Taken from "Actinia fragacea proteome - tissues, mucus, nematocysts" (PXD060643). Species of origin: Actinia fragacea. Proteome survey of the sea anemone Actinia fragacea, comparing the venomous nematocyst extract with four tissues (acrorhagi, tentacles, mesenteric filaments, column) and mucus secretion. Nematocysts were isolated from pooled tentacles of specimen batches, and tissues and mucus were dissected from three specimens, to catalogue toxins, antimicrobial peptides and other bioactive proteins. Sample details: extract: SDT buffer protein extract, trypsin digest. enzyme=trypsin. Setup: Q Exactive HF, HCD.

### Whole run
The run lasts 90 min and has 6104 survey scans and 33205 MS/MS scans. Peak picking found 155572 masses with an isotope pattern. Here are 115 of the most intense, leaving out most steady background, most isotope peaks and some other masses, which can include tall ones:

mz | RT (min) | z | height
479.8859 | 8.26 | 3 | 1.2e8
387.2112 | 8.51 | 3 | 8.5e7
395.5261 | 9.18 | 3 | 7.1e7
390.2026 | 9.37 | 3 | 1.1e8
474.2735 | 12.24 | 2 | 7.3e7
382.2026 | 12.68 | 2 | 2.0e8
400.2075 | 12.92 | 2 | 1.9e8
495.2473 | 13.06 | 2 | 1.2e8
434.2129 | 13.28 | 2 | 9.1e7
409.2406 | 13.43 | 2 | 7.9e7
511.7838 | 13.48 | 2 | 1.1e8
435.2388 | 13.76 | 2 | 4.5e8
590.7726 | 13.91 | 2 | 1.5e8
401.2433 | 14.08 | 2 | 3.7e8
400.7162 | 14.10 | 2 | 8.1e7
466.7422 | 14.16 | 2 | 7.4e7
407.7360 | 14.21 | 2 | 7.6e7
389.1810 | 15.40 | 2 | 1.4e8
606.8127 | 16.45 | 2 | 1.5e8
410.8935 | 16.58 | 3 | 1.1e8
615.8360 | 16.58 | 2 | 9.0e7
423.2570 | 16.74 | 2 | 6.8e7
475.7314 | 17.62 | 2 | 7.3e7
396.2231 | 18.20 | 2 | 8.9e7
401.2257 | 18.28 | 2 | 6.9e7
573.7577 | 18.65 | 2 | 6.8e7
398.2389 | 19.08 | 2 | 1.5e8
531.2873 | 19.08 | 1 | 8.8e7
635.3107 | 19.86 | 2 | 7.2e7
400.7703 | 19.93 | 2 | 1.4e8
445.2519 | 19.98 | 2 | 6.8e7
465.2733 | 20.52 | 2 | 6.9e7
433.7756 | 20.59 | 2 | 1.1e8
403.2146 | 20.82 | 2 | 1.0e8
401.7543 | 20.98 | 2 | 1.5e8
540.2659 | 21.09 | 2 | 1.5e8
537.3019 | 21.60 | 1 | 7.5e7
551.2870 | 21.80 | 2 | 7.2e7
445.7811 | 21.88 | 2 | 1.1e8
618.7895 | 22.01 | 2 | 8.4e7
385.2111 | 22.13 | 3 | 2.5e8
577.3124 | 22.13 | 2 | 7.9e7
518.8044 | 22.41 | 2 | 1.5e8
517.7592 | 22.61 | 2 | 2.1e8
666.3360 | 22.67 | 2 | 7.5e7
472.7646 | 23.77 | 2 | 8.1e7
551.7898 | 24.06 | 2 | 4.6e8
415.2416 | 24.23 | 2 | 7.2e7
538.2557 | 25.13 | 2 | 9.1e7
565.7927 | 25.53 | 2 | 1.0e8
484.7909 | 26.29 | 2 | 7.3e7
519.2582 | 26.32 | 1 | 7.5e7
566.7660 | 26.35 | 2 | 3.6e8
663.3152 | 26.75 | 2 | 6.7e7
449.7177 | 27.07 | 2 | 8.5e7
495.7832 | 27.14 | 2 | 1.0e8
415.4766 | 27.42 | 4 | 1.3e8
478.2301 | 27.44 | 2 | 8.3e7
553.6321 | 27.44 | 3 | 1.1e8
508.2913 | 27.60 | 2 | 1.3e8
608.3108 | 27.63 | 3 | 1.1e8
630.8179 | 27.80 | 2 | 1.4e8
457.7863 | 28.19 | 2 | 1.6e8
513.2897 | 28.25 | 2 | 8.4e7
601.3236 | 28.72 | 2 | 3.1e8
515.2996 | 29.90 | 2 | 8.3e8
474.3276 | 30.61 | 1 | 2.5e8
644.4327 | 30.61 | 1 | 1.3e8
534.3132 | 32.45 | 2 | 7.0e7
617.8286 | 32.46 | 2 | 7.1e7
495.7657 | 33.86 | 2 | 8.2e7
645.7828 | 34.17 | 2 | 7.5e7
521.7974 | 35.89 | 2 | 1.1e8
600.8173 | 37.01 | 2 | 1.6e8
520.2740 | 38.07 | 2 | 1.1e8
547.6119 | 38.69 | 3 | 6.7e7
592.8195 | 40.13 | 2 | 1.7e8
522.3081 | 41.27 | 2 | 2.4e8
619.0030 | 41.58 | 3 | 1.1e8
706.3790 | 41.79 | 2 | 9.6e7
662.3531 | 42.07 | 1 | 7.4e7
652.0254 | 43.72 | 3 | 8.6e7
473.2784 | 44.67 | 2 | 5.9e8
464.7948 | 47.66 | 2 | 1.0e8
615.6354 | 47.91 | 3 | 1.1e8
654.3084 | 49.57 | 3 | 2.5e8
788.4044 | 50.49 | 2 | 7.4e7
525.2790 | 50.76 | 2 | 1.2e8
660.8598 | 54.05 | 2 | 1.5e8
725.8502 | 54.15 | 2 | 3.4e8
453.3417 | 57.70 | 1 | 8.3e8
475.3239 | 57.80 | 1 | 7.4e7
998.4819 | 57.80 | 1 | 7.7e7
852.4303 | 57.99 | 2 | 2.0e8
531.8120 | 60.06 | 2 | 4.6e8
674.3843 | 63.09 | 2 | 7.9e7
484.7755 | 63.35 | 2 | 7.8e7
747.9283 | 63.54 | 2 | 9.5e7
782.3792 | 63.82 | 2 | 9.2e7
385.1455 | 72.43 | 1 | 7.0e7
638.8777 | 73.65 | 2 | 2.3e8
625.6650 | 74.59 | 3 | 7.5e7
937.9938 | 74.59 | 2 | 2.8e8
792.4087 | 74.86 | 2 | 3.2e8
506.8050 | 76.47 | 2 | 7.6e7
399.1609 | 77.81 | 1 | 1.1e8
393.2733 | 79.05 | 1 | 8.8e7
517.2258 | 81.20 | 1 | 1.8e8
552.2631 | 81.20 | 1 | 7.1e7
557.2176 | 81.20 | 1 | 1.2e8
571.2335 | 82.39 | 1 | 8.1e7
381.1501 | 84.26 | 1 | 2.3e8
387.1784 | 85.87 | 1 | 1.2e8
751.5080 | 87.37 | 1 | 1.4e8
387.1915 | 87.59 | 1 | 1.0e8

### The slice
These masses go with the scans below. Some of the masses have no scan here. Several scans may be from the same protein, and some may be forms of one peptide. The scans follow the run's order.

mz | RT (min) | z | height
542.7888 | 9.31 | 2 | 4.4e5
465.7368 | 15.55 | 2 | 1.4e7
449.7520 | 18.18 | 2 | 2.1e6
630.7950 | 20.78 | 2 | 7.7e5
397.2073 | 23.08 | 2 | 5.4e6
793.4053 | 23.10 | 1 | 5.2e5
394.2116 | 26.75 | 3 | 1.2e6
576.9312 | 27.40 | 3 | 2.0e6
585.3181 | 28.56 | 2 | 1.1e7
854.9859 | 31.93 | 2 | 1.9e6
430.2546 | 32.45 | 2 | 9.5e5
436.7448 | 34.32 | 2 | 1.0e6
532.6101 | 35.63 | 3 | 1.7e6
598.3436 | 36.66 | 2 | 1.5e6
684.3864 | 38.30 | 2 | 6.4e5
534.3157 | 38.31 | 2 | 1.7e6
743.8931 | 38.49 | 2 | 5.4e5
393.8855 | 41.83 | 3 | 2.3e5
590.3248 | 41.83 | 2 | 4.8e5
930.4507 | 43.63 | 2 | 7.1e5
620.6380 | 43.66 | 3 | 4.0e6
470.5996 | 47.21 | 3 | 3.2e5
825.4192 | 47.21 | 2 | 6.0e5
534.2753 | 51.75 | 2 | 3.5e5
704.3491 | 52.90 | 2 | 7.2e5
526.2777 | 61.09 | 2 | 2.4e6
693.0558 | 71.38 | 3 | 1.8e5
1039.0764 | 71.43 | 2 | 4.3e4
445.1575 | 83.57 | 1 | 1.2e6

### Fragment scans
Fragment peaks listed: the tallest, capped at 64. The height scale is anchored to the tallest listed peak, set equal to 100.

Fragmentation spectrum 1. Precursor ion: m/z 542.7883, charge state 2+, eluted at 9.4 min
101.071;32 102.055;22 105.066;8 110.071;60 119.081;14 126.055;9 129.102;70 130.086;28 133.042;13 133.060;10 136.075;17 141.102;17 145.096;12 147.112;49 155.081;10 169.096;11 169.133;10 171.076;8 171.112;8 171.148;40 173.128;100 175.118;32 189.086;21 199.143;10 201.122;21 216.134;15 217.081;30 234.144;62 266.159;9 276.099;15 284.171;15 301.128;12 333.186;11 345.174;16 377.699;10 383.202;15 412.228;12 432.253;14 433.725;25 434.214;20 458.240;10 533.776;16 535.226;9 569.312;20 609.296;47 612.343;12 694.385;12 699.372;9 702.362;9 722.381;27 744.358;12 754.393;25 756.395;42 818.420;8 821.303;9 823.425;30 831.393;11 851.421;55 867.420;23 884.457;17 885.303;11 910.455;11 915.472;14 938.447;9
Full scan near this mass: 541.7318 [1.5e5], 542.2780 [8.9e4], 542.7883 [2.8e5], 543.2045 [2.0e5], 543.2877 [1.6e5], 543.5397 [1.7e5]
Best candidate: RPEPEIESK (confidence 90%)
Peak identities: y1-H2O 129.10, y2 234.14, b7 851.42, y1 147.11, b5 609.30, a7 823.43, y1-NH3 130.09, b6 722.38, imm. E 102.06, precursor-H2O 2+ 533.78, y3-H2O 345.17, b3 383.20, y2-H2O 216.13, a6 694.39, y8-H2O 910.46, b8 938.45, y6 702.36

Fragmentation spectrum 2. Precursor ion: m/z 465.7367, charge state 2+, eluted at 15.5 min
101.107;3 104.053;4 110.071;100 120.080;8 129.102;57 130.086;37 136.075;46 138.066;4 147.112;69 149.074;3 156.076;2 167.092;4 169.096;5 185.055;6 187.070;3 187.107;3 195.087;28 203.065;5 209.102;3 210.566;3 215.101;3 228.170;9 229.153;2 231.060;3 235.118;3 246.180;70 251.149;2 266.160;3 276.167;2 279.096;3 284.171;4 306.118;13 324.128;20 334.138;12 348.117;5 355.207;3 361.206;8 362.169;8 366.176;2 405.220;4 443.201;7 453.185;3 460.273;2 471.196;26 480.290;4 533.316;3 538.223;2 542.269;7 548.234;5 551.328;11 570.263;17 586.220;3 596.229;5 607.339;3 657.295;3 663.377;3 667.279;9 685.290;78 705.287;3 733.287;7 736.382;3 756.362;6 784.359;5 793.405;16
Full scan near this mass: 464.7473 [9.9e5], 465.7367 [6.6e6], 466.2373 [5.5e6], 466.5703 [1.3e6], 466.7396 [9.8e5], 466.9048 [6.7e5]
Best candidate: HGEFVDVK (confidence 99%)
Peak identities: imm. H 110.07, b6 685.29, y2 246.18, y1 147.11, y1-H2O 129.10, y1-NH3 130.09, b2 195.09, b4 471.20, b3 324.13, b5 570.26, y7 793.41, b3-H2O 306.12, int. GEF 334.14, y2-H2O 228.17, b6-H2O 667.28, imm. F 120.08, int. FVD 362.17, y3 361.21, a5 542.27, a4 443.20, a7 756.36, b7 784.36, a2 167.09, y5 607.34, a6 657.30, int. VD 215.10, int. GE 187.07, int. VD-CO 187.11, imm. K 101.11, y6 736.38, b4-H2O 453.19, y2-NH3 229.15, y4 460.27

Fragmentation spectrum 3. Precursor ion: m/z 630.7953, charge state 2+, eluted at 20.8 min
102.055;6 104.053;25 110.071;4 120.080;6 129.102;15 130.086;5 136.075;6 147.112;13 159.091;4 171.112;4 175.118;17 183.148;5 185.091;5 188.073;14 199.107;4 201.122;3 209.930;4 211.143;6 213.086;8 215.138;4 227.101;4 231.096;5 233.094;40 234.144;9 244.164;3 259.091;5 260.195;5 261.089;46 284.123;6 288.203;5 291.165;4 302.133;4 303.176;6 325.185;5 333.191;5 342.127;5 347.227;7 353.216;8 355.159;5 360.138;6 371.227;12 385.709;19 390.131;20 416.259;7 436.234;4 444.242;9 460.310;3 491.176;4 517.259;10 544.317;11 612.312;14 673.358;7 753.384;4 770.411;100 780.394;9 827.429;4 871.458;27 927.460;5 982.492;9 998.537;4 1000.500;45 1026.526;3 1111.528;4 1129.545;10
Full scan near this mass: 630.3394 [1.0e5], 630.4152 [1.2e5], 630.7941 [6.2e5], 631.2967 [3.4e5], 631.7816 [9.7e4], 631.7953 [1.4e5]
Best candidate: MEETPEQIQR (confidence 99%)
Peak identities: y6 770.41, b2 261.09, y8 1000.50, a2 233.09, y7 871.46, imm. M 104.05, b3 390.13, y6 2+ 385.71, y1 175.12, y4 544.32, y9 1129.55, y8-H2O 982.49, int. ET-H2O 213.09, y5 673.36, y3 416.26, y2 303.18, imm. E 102.06, int. EET 360.14, int. ET 231.10, int. PEQ 355.16, int. EE 259.09, int. EET-H2O 342.13, y6-NH3 753.38, int. TP 199.11, int. PE 227.10, b4 491.18, y7 2+ 436.23, y9-H2O 1111.53, int. TP-CO 171.11

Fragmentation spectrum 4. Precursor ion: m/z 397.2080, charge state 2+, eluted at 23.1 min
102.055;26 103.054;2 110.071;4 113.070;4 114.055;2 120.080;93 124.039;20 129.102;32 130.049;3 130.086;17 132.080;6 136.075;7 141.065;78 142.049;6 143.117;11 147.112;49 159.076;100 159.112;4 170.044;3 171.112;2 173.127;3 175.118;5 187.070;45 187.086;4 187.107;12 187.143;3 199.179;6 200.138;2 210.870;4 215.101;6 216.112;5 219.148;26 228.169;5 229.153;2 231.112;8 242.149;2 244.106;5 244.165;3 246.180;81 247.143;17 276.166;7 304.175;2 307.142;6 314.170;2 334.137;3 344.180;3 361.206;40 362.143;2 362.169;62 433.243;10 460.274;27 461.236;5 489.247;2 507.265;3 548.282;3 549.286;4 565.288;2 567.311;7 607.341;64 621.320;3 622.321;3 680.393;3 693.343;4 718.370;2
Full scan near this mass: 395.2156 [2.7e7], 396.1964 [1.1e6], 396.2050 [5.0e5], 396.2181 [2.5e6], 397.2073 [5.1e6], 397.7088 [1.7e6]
Against scan 2, this peptide measures about 137.06 Da lighter. Shared peaks include that scan's y1, y2, y3, y4 and y5. Moved by the same mass: scan 2's b3 to 187.07 (b2 here), b4 to 334.14 (b3 here).
Best candidate: GEFVDVK (confidence 99%)
Peak identities: a2 159.08, imm. F 120.08, y2 246.18, y5 607.34, int. FVD 362.17, y1 147.11, b2 187.07, y3 361.21, y1-H2O 129.10, y4 460.27, imm. E 102.06, int. FV-CO 219.15, y1-NH3 130.09, int. FV 247.14, int. VD-CO 187.11, int. VD 215.10, int. FVDV 461.24, y2-H2O 228.17, b3 334.14, y3-NH3 344.18, y6-H2O 718.37, y5 2+ 304.18, int. VDV 314.17, y2-NH3 229.15

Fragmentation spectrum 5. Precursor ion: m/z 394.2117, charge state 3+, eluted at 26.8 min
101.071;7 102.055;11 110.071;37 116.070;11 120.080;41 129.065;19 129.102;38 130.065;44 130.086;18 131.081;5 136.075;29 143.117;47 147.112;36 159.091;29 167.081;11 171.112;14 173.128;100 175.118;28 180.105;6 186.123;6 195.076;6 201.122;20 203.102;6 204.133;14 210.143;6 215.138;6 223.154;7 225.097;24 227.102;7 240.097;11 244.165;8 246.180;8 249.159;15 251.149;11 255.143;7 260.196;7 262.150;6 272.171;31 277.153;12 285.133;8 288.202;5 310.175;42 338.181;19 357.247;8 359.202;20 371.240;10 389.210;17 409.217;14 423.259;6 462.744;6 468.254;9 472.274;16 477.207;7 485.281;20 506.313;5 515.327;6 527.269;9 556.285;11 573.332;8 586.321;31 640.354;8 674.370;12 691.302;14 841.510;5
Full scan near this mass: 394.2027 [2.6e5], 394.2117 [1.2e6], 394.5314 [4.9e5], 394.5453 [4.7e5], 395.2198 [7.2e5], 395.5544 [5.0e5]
Best candidate: SHLAWTNVPR (confidence 99%)
Peak identities: imm. H 110.07, y2 272.17, imm. W 159.09, y1 175.12, b2 225.10, y4 485.28, b3 338.18, b4 409.22, y3 371.24, y4-NH3 468.25, y2-NH3 255.14, y3 2+ 186.12

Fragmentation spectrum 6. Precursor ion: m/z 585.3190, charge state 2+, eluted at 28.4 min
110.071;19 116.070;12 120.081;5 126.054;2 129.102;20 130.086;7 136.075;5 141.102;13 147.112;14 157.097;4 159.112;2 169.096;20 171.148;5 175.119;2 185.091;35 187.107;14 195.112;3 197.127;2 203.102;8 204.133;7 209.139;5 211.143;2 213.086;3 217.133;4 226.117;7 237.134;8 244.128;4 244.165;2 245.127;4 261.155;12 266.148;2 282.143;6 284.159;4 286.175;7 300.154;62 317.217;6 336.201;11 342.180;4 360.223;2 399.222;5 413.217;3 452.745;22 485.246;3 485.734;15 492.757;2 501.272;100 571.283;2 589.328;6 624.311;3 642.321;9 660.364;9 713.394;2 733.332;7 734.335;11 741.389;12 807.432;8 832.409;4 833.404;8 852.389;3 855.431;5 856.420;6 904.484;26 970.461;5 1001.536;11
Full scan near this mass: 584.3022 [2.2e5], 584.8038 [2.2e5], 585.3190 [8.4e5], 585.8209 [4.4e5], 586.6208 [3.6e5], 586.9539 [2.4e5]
Best candidate: PAPPFAGTAVNK (confidence 99%)
Peak identities: y10 2+ 501.27, y9 904.48, y9 2+ 452.75, y1-H2O 129.10, b2 169.10, y1 147.11, a2 141.10, y2 261.16, y10 1001.54, y7 660.36, y8 807.43, y1-NH3 130.09, y6 589.33, imm. F 120.08, int. PF-CO 217.13, y2-NH3 244.13, int. PF 245.13, int. PPF 342.18, int. APPF 413.22, int. PP 195.11, b3 266.15, int. PPFAGT 571.28, y3 360.22, y10-NH3 2+ 492.76

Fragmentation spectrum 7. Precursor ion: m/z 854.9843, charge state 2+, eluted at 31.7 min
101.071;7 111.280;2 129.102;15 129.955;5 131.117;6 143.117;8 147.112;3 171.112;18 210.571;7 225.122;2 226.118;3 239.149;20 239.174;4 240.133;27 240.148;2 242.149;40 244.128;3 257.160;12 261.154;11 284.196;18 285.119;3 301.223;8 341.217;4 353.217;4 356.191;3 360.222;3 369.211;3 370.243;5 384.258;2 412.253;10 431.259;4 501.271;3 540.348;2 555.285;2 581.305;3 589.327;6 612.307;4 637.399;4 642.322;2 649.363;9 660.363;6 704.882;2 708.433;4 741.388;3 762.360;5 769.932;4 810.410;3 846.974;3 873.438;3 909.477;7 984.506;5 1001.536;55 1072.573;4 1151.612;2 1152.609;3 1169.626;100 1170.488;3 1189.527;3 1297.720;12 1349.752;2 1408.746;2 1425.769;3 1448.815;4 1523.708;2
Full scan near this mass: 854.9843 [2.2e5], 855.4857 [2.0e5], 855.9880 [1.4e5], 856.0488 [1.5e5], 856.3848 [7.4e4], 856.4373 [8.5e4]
Against scan 6, this peptide measures about 539.33 Da heavier. Recurring here: that scan's y1, y2, y3, y6, y7, y10 and y10 2+. Moved by the same mass: that scan's b2 to 708.43 (b7 here).
Best candidate: AVIQKPAPPFAGTAVNK (confidence 90%)
Peak identities: y12 1169.63, y10 1001.54, int. IQ 242.15, b3 284.20, b2 171.11, y1-H2O 129.10, int. QK 257.16, y13 1297.72, y2 261.15, b4 412.25, y13 2+ 649.36, a2 143.12, imm. Q 101.07, y7 660.36, y6 589.33, int. IQK 370.24, y10-NH3 984.51, b7 708.43, y15 2+ 769.93, y11 1072.57, int. VIQ 341.22, b15 1448.82, y4 431.26, b6 637.40, y14 1425.77, y12-NH3 1152.61, y10 2+ 501.27, int. PAPPFA 581.31, y2-NH3 244.13, y3 360.22, y1 147.11, y12-H2O 1151.61, b14 1349.75, y14-NH3 1408.75, a4 384.26, b5 540.35, y14-NH3 2+ 704.88

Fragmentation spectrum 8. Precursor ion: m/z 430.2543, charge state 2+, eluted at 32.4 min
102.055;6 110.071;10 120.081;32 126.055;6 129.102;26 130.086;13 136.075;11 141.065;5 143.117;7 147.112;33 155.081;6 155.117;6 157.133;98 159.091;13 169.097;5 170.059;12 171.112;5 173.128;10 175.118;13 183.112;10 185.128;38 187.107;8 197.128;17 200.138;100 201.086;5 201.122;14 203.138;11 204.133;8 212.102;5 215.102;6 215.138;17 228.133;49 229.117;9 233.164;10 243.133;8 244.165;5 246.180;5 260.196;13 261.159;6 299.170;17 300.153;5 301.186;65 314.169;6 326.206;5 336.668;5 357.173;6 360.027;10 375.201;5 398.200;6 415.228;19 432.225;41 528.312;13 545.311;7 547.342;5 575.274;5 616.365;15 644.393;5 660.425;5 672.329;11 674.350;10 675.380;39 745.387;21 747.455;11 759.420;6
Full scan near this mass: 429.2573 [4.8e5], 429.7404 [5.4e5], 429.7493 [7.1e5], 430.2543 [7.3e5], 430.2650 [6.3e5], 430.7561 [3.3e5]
Best candidate: AIFLNPGK (confidence 99%)
Peak identities: a2 157.13, y3 301.19, y6 675.38, b2 185.13, y1 147.11, imm. F 120.08, y1-H2O 129.10, y4 415.23, y1-NH3 130.09, y5 528.31, y2-NH3 187.11, y2 204.13, y4-NH3 398.20, int. FLN 375.20

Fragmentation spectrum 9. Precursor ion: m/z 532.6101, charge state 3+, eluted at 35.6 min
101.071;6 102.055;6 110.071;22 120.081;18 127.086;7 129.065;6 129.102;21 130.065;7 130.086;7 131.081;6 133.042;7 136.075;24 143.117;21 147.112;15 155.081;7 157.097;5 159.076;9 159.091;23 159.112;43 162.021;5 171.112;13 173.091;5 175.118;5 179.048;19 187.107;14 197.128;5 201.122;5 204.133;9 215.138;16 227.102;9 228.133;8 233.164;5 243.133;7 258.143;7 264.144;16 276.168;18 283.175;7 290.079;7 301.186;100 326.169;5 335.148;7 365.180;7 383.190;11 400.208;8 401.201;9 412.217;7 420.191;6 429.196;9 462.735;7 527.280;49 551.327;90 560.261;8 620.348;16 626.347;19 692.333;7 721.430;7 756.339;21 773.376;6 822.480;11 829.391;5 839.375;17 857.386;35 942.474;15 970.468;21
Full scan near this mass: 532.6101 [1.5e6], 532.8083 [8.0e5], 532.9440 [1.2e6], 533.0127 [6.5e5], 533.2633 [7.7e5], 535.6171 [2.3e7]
Best candidate: GWRPGSDTIVPEPGK (confidence 99%)
Peak identities: y3 301.19, y5 527.28, b8 857.39, imm. W 159.09, b9 970.47, y1-H2O 129.10, b7 756.34, y6 626.35, b8-H2O 839.38, y5 2+ 264.14, int. TI 215.14, y1 147.11, a9 942.47, y2-NH3 187.11, b8 2+ 429.20, y2 204.13, int. PE 227.10, b3 400.21, y1-NH3 130.09, int. PG 155.08, int. PG-CO 127.09, y4-H2O 412.22, y3-H2O 283.18, b8-H2O 2+ 420.19, imm. E 102.06, a8 829.39, int. VPE 326.17, int. VP 197.13

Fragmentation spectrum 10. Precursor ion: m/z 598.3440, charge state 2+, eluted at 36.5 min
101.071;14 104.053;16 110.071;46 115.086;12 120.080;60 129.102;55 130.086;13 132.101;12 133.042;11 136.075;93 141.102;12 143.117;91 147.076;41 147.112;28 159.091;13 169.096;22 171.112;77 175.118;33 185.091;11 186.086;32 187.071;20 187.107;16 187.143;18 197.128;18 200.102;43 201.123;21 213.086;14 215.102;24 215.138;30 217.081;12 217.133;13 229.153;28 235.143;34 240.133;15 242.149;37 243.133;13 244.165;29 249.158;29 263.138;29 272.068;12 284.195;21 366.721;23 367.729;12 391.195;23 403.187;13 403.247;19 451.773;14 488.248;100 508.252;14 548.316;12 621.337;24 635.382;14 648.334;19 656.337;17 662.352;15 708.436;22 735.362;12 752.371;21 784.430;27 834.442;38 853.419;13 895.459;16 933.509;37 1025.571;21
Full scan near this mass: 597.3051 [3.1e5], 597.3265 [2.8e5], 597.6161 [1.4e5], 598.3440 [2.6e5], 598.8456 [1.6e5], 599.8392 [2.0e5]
Against scan 7, the neutral mass is about 513.28 Da lighter. Recurring here: scan 7's b2, b3 and b7. Moved by the same mass: that scan's y10 to 488.25 (y5 here), y12 to 656.34 (y7 here), y13 to 784.43 (y8 here).
Best candidate: AVIQKPAPPFAG (confidence 99%)
Peak identities: y5 488.25, a2 143.12, b2 171.11, imm. F 120.08, y2 147.08, y8 784.43, y4 391.20, b7 708.44, y10 1025.57, b3 284.20, b8 2+ 403.25, y7 656.34, y9-NH3 895.46, imm. Q 101.07, b9 2+ 451.77

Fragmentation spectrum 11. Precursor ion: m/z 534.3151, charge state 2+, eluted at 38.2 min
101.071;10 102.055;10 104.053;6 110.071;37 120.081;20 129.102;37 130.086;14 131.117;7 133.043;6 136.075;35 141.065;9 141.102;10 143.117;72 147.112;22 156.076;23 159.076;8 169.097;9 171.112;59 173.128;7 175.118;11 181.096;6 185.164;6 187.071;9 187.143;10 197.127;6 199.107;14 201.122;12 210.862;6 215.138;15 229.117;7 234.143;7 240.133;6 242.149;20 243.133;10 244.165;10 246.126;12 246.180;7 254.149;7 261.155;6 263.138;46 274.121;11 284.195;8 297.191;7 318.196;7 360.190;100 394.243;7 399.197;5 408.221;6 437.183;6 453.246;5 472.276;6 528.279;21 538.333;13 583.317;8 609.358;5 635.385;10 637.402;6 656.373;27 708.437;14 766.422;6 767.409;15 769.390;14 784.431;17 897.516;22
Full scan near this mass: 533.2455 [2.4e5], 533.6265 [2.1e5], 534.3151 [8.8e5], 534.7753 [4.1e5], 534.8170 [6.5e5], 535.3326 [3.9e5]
Relative to scan 10, the neutral mass is about 128.06 Da lighter. The peaks in common include scan 10's b2, b3 and b7. Moved by the same mass: scan 10's y4 to 263.14 (y2 here), y5 to 360.19 (y3 here), y7 to 528.28 (y5 here), y8 to 656.37 (y6 here), y10 to 897.52 (y8 here).
Best candidate: AVIQKPAPPF (confidence 99%)
Peak identities: y3 360.19, a2 143.12, b2 171.11, y2 263.14, y6 656.37, y8 897.52, y5 528.28, int. IQ 242.15, imm. F 120.08, y7 784.43, y7-NH3 767.41, b7 708.44, imm. Q 101.07, int. PA-CO 141.10, int. PA 169.10, b3 284.20, b4-H2O 394.24, int. KPA 297.19, b6 637.40

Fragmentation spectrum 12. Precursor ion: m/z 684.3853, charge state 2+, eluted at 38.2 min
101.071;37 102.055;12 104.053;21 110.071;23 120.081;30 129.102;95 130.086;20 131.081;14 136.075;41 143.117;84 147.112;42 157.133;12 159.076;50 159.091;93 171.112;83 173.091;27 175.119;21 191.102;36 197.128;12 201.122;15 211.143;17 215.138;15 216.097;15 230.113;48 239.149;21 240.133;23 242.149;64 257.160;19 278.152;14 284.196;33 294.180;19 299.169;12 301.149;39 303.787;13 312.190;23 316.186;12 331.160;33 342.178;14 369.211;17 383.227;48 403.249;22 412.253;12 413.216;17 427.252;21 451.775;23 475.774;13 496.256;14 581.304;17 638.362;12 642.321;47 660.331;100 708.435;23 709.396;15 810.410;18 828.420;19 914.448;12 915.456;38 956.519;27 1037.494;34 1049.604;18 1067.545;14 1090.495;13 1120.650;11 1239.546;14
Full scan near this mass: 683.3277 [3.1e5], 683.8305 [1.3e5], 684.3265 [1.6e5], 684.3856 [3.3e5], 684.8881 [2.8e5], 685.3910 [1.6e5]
Relative to scan 10, the neutral mass is about 172.08 Da heavier. The peaks in common include scan 10's b2, b3, b7, b8 2+ and b9 2+. Shifted by that mass: scan 10's y5 to 660.33 (y7 here), y7 to 828.42 (y9 here), y8 to 956.52 (y10 here).
Best candidate: AVIQKPAPPFAGTA (confidence 99%)
Peak identities: y7 660.33, a2 143.12, b2 171.11, y3-H2O 230.11, y7-H2O 642.32, y4-H2O 301.15, imm. Q 101.07, y2 191.10, b3 284.20, imm. F 120.08, y10 956.52, y2-H2O 173.09, b9 2+ 451.78, b7 708.44, b8 2+ 403.25, y9 828.42, y9-H2O 810.41, b10 1049.60, int. APPF 413.22, int. PAPPFA 581.30, int. PPF 342.18, y11-NH3 1067.55, b4 412.25, b11 1120.65

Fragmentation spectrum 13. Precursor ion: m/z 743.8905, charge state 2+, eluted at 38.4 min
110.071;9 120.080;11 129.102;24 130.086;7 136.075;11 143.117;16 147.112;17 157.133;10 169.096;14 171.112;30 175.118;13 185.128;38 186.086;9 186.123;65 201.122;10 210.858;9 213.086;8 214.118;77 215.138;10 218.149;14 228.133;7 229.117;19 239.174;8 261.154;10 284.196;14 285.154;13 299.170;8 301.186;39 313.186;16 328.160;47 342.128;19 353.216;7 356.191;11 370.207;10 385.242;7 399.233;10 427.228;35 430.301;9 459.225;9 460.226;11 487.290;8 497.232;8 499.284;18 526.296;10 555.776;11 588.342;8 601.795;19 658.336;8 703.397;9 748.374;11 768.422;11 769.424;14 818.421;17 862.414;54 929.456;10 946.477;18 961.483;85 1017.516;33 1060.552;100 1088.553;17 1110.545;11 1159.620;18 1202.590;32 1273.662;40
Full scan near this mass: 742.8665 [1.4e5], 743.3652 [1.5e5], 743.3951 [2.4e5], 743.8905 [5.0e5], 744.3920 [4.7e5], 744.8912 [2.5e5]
Best candidate: NVNVVVNC[+57.0215]TGLAAR (confidence 99%)
Peak identities: y10 1060.55, y9 961.48, b2 214.12, a2 186.12, y8 862.41, b3 328.16, y12 1273.66, int. LA 185.13, b4 427.23, int. GL 171.11, y11 1159.62, int. GL-CO 143.12, int. VNV 313.19, y1 175.12, y7 748.37, b5 526.30, int. LA-CO 157.13, a4 399.23, y6 588.34

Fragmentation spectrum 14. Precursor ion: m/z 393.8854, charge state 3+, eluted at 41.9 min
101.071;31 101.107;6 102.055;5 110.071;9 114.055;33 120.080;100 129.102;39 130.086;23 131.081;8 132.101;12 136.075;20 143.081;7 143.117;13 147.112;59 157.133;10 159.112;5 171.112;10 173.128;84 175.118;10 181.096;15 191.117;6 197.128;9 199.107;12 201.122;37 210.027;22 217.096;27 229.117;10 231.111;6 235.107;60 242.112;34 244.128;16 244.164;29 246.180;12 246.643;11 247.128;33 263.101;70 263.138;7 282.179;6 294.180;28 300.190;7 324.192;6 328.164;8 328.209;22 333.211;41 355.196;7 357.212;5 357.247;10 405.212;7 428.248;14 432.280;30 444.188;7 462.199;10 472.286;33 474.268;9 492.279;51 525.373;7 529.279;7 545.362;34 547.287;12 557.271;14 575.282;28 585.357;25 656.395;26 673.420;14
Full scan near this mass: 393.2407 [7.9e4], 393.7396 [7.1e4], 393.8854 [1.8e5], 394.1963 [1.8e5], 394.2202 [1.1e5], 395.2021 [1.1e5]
Best candidate: KDMSIIPTFK (confidence 99%)
Peak identities: imm. F 120.08, y1 147.11, y4 492.28, y1-H2O 129.10, b2-NH3 2+ 114.06, b5 575.28, y2 294.18, y1-NH3 130.09, b2 244.13, b5-H2O 557.27, a5 547.29, y4 2+ 246.64, b4 462.20, y4-H2O 474.27, b4-H2O 444.19, a1 101.11

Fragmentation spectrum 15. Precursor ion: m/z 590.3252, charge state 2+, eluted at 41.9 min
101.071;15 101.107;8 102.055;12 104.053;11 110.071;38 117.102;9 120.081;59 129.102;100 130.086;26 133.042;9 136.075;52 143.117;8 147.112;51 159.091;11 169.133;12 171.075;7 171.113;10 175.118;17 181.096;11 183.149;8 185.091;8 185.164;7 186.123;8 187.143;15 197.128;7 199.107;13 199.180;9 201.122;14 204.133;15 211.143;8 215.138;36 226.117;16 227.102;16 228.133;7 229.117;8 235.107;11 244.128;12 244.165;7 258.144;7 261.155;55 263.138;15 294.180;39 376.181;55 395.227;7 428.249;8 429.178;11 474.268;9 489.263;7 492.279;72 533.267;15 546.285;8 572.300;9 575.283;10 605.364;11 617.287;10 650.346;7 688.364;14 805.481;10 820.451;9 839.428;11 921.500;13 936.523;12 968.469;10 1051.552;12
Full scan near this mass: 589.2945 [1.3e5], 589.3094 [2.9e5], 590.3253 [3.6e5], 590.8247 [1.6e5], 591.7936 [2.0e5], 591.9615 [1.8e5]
The same neutral mass as scan 14, in a different charge state and at about the same time. Recurring here: scan 14's b2, b5, y1, y2 and y4.
Best candidate: KDMSIIPTFK (confidence 99%)
Peak identities: y1-H2O 129.10, y4 492.28, imm. F 120.08, y1 147.11, y2 294.18, y1-NH3 130.09, b2-NH3 227.10, b2-H2O 226.12, b6 688.36, y9 1051.55, b2 244.13, y8 936.52, y5 605.36, imm. M 104.05, y7 805.48, b5 575.28, y4-H2O 474.27, a1 101.11, y3 395.23

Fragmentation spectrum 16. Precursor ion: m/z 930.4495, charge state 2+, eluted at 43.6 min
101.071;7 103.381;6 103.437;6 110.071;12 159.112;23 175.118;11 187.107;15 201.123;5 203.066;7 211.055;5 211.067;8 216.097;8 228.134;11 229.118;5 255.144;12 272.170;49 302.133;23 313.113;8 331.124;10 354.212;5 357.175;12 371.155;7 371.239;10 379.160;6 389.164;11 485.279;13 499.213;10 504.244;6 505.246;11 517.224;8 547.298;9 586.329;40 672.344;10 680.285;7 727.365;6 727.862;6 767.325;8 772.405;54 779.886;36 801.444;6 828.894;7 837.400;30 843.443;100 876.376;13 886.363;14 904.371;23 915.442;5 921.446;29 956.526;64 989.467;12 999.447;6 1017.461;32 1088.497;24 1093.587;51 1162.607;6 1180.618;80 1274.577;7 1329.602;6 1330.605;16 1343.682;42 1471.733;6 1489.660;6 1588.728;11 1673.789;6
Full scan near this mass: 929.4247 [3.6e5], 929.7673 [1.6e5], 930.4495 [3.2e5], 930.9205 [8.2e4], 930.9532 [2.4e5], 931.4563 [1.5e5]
Against scan 5, the neutral mass is about 679.27 Da heavier. The peaks in common include that scan's y1, y2, y3 and y4. Moved by the same mass: scan 5's b2 to 904.37 (b8 here), b3 to 1017.46 (b9 here), b4 to 1088.50 (b10 here).
Best candidate: SVDSQYSHLAWTNVPR (confidence 99%)
Peak identities: y7 843.44, y10 1180.62, y8 956.53, y6 772.41, y9 1093.59, y2 272.17, y11 1343.68, y5 586.33, y13 2+ 779.89, b9 1017.46, y14 2+ 837.40, precursor-H2O 2+ 921.45, b10 1088.50, b8 904.37, b3 302.13, a2 159.11, b2 187.11, b8-H2O 886.36, a8 876.38, y4 485.28, y2-NH3 255.14, imm. H 110.07, a9 989.47, b4 389.16, y1 175.12, b14 1588.73, y3 371.24, b5-H2O 499.21, y11 2+ 672.34, int. DSQ 331.12, y9 2+ 547.30, b5 517.22, int. DSQ-H2O 313.11, int. SQ 216.10, b7 767.33, imm. Q 101.07, y14-NH3 2+ 828.89, int. DS 203.07, b6 680.29, b4-H2O 371.16, b11 1274.58, y12 1471.73, b9-H2O 999.45, y14 1673.79, int. SQY 379.16, y12-NH3 2+ 727.86, b13 1489.66, y12-H2O 2+ 727.37, y10-H2O 1162.61, y3-NH3 354.21

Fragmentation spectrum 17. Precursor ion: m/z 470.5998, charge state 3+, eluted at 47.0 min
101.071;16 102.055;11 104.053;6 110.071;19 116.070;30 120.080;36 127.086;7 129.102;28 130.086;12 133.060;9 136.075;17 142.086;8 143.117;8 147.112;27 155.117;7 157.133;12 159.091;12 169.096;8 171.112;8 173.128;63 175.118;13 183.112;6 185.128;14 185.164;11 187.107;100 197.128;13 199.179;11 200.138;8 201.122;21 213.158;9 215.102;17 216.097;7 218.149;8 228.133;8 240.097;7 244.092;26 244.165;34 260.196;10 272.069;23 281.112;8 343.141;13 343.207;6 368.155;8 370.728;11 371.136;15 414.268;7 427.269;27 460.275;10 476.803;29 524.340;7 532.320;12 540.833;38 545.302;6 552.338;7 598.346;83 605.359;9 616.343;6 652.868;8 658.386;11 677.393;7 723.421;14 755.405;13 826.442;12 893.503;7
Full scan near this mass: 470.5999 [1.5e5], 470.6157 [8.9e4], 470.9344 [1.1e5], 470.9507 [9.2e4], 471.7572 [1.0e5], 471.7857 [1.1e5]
Best candidate: DVDQVIAGLRPAR (confidence 98%)
Peak identities: a2 187.11, y11 2+ 598.35, y10 2+ 540.83, y9 2+ 476.80, y8 2+ 427.27, b2 215.10, imm. Q 101.07, y7-NH3 723.42, y1 175.12, y10-NH3 2+ 532.32, y7 2+ 370.73, y3 343.21

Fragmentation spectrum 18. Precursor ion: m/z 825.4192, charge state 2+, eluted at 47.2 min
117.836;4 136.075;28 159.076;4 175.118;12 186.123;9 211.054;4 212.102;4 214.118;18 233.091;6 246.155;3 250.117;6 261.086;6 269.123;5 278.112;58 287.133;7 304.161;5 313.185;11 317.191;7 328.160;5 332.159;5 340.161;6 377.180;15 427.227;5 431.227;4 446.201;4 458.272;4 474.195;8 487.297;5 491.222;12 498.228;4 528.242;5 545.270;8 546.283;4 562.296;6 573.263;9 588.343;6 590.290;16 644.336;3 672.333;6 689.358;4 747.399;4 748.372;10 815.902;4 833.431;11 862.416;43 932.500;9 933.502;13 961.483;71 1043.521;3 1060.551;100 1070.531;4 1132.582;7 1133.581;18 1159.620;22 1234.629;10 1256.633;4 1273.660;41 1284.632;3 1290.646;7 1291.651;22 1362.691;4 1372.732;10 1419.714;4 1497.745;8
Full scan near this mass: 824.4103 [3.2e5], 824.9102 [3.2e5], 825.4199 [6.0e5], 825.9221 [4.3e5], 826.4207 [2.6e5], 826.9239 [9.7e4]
Compared with scan 13, this peptide measures about 163.06 Da heavier. Shared peaks include scan 13's y1, y6, y7, y8, y9, y10, y11 and y12. Shifted by that mass: scan 13's b2 to 377.18 (b3 here), b3 to 491.22 (b4 here), b4 to 590.29 (b5 here), b5 to 689.36 (b6 here).
Best candidate: YNVNVVVNC[+57.0215]TGLAAR (confidence 99%)
Peak identities: y10 1060.55, y9 961.48, b2 278.11, y8 862.42, y12 1273.66, imm. Y 136.08, y11 1159.62, int. NV 214.12, b5 590.29, b3 377.18, b4 491.22, y1 175.12, int. VNV 313.19, y7 748.37, y13 1372.73, b5-NH3 573.26, int. NV-CO 186.12, b4-NH3 474.20, y3 317.19, b2-NH3 261.09, b6-NH3 672.33, a5 562.30, y6 588.34, a2 250.12, y5 487.30, int. NVNV 427.23, int. NVN 328.16, b6 689.36, y12-NH3 1256.63, int. TG 159.08, y10-NH3 1043.52, y2 246.16

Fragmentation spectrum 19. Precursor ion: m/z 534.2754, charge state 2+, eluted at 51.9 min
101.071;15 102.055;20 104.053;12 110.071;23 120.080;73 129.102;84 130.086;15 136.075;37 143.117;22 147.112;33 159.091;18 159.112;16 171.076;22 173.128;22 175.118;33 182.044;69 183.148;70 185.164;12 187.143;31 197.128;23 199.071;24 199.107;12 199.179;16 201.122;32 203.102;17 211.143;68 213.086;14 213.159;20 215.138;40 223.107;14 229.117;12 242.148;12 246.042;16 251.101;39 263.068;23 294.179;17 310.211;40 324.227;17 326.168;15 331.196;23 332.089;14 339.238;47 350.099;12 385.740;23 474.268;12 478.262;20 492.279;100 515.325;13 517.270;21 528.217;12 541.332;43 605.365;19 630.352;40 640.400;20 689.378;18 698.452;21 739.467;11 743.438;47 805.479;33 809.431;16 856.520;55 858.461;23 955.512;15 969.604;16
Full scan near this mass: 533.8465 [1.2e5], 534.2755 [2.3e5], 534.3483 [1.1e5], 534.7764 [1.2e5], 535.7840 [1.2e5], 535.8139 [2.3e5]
Against scan 14, this peptide measures about 112.10 Da lighter. The peaks in common include scan 14's y1, y2 and y4. Shifted by that mass: that scan's b4 to 350.10 (b3 here).
Best candidate: DM[+15.9949]SIIPTFK (confidence 99%)
Peak identities: y4 492.28, y1-H2O 129.10, imm. F 120.08, y1 147.11, y7 805.48, b2-CH4SO 199.07, b2 263.07, y5 605.37, int. IIP 324.23, y2 294.18, y1-NH3 130.09, b3-H2O 332.09, imm. M 104.05, b3 350.10, y4-H2O 474.27

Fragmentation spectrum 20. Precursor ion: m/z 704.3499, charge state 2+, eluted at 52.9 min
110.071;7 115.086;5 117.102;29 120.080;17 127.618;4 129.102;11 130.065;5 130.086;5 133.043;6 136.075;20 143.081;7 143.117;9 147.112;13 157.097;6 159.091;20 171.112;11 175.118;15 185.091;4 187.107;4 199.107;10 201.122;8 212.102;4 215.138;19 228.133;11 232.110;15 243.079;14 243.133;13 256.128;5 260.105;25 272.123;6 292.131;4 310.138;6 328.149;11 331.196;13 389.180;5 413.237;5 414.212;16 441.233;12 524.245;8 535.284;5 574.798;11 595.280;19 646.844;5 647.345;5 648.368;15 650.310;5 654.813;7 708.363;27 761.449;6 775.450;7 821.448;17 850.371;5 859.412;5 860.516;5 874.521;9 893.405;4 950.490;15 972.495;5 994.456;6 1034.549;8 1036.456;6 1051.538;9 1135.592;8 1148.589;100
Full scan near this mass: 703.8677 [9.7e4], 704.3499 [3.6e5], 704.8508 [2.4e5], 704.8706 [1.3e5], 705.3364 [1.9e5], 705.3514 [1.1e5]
Best candidate: VC[+57.0215]PTEIIAFSDR (confidence 99%)
Peak identities: y10 1148.59, y6 708.36, b2 260.11, y5 595.28, y7 821.45, imm. F 120.08, y8 950.49, y1 175.12, a2 232.11, int. PTEI 441.23, int. PTE 328.15, y10 2+ 574.80, y9 1051.54, y4 524.25, y11 2+ 654.81, int. PTE-H2O 310.14, imm. C(cam) 133.04

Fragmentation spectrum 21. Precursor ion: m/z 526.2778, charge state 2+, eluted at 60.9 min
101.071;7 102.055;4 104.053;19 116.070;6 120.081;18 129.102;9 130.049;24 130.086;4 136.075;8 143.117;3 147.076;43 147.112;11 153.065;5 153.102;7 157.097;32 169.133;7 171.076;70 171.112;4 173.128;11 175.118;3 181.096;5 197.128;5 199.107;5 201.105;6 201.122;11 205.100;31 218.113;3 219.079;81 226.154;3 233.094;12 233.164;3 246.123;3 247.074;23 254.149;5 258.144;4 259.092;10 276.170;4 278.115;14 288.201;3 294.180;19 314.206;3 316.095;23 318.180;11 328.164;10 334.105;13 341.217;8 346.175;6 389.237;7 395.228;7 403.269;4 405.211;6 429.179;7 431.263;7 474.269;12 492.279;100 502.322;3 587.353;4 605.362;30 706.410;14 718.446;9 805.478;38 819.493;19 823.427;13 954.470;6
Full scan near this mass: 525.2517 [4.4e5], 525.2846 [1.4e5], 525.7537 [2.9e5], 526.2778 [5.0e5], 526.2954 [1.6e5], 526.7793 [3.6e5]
Against scan 19, the neutral mass is about 16.00 Da lighter. The peaks in common include that scan's y1, y2, y4, y5 and y7. Moved by the same mass: that scan's b2 to 247.07, b3 to 334.11.
Best candidate: DMSIIPTFK (confidence 99%)
Peak identities: y4 492.28, a2 219.08, y7 805.48, y5 605.36, b3-H2O 316.10, b2 247.07, y2 294.18, imm. M 104.05, imm. F 120.08, b3 334.11, y4-H2O 474.27, int. SI 201.12, int. SI-CO 173.13, y1 147.11, int. PTF-H2O 328.16, y6 718.45, y1-H2O 129.10, y3 395.23, b4-H2O 429.18, int. PTF 346.18, int. PT 199.11, int. PT-H2O 181.10, y5-H2O 587.35, y1-NH3 130.09, int. PT-CO 171.11, y2-H2O 276.17, int. SII 314.21

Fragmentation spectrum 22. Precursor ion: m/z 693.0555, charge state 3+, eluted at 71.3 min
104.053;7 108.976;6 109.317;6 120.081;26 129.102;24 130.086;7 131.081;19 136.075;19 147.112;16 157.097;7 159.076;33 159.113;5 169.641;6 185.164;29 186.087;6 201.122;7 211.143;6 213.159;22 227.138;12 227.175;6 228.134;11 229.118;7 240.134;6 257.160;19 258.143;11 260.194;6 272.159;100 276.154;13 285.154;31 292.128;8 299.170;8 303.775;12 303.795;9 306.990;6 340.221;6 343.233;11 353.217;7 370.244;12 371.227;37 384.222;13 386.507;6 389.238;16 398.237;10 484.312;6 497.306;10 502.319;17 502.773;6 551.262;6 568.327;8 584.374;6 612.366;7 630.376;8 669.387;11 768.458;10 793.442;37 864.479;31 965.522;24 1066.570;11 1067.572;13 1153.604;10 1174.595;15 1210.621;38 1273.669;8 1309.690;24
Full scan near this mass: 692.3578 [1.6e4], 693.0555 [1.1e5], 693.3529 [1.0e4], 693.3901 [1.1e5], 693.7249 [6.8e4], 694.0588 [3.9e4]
Best candidate: SALVIGAGVIGATTAYELLEK with an M+1 precursor (confidence 99%)
Peak identities: b3 272.16, b4 371.23, b2 159.08, int. GAGV 285.15, y1-H2O 129.10, a2 131.08, imm. Y 136.08, y4 502.32, y3 389.24, y1 147.11, y2 276.15, y2-H2O 258.14, a4 343.23, int. AGV 228.13, b8 669.39, b9 768.46, int. IGAG 299.17, b4-H2O 353.22, b7 612.37, y1-NH3 130.09, b5 484.31, a7 584.37, int. GAG 186.09

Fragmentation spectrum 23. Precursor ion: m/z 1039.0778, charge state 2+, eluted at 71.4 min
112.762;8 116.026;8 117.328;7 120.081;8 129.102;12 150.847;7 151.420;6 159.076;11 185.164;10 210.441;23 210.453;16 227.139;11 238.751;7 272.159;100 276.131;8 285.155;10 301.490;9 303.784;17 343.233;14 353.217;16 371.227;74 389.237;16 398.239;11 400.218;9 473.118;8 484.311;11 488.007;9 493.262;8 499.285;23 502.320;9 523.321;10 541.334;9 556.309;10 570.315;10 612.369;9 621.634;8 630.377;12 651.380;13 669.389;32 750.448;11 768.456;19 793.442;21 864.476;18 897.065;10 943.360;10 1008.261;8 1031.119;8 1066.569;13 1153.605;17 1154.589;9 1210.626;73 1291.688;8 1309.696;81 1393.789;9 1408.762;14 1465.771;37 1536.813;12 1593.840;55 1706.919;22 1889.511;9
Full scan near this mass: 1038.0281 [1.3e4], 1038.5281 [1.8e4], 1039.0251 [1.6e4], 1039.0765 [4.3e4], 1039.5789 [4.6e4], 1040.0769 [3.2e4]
Best candidate: SALVIGAGVIGATTAYELLEK with an M+1 precursor (confidence 99%)
Peak identities: b3 272.16, b4 371.23, b8 669.39, b9 768.46, y3 389.24, b4-H2O 353.22, a4 343.23, b8-H2O 651.38, y1-H2O 129.10, b2 159.08, b5 484.31, b9-H2O 750.45, int. GAGV 285.16, b6-H2O 523.32, b7 612.37, y4 502.32, b6 541.33

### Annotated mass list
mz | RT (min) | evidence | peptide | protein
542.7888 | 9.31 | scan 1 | RPEPEIESK | Uncharacterized protein LOC116297760 (A0A6P8I283)
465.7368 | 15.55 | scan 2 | HGEFVDVK | thioredoxin-dependent peroxiredoxin (A0A6P8HMN3)
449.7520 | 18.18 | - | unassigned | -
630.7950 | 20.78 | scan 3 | MEETPEQIQR | D-amino-acid oxidase-like (A0A6P8JBA3)
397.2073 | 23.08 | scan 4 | GEFVDVK | thioredoxin-dependent peroxiredoxin (A0A6P8HMN3)
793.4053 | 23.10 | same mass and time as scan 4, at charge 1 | GEFVDVK | thioredoxin-dependent peroxiredoxin (A0A6P8HMN3)
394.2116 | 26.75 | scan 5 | SHLAWTNVPR | thioredoxin-dependent peroxiredoxin (A0A6P8HMN3)
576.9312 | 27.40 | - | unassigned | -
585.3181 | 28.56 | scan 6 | PAPPFAGTAVNK | thioredoxin-dependent peroxiredoxin (A0A6P8HMN3)
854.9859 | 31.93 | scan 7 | AVIQKPAPPFAGTAVNK | thioredoxin-dependent peroxiredoxin (A0A6P8HMN3)
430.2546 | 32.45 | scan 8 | AIFLNPGK | D-amino-acid oxidase-like (A0A6P8JBA3)
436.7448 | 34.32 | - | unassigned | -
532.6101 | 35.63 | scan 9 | GWRPGSDTIVPEPGK | thioredoxin-dependent peroxiredoxin (A0A6P8HMN3)
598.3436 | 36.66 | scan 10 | AVIQKPAPPFAG | thioredoxin-dependent peroxiredoxin (A0A6P8HMN3)
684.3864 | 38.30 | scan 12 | AVIQKPAPPFAGTA | thioredoxin-dependent peroxiredoxin (A0A6P8HMN3)
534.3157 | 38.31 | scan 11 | AVIQKPAPPF | thioredoxin-dependent peroxiredoxin (A0A6P8HMN3)
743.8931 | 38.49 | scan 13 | NVNVVVNC[+57.0215]TGLAAR | D-amino-acid oxidase-like (A0A6P8JBA3)
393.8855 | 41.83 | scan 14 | KDMSIIPTFK | D-amino-acid oxidase-like (A0A6P8JBA3)
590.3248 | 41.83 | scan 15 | KDMSIIPTFK | D-amino-acid oxidase-like (A0A6P8JBA3)
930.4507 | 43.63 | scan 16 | SVDSQYSHLAWTNVPR | thioredoxin-dependent peroxiredoxin (A0A6P8HMN3)
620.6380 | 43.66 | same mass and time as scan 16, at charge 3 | SVDSQYSHLAWTNVPR | thioredoxin-dependent peroxiredoxin (A0A6P8HMN3)
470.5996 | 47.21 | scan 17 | DVDQVIAGLRPAR | D-amino-acid oxidase-like (A0A6P8JBA3)
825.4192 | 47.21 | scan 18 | YNVNVVVNC[+57.0215]TGLAAR | D-amino-acid oxidase-like (A0A6P8JBA3)
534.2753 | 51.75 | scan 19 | DM[+15.9949]SIIPTFK | D-amino-acid oxidase-like (A0A6P8JBA3)
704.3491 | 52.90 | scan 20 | VC[+57.0215]PTEIIAFSDR | thioredoxin-dependent peroxiredoxin (A0A6P8HMN3)
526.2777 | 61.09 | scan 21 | DMSIIPTFK | D-amino-acid oxidase-like (A0A6P8JBA3)
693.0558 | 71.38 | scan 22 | SALVIGAGVIGATTAYELLEK with an M+1 precursor | D-amino-acid oxidase-like (A0A6P8JBA3)
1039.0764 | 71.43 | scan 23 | SALVIGAGVIGATTAYELLEK with an M+1 precursor | D-amino-acid oxidase-like (A0A6P8JBA3)
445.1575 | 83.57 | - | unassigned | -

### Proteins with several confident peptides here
- Scans 2, 4, 5, 6, 7, 9, 10, 11, 12, 16 and 20: 11 peptides of thioredoxin-dependent peroxiredoxin (LOC116290923, A0A6P8HMN3, Actinia tenebrosa). These scans cover residues 51-75, 96-107, 122-137 and 221-235 of its 244 residues.
- Scans 3, 8, 13, 14, 15, 17, 18, 19, 21, 22 and 23: 8 peptides of D-amino-acid oxidase-like (LOC116308633, A0A6P8JBA3, Actinia tenebrosa). These scans cover residues 5-25, 108-117, 119-128, 198-212, 249-256 and 317-329 of its 379 residues.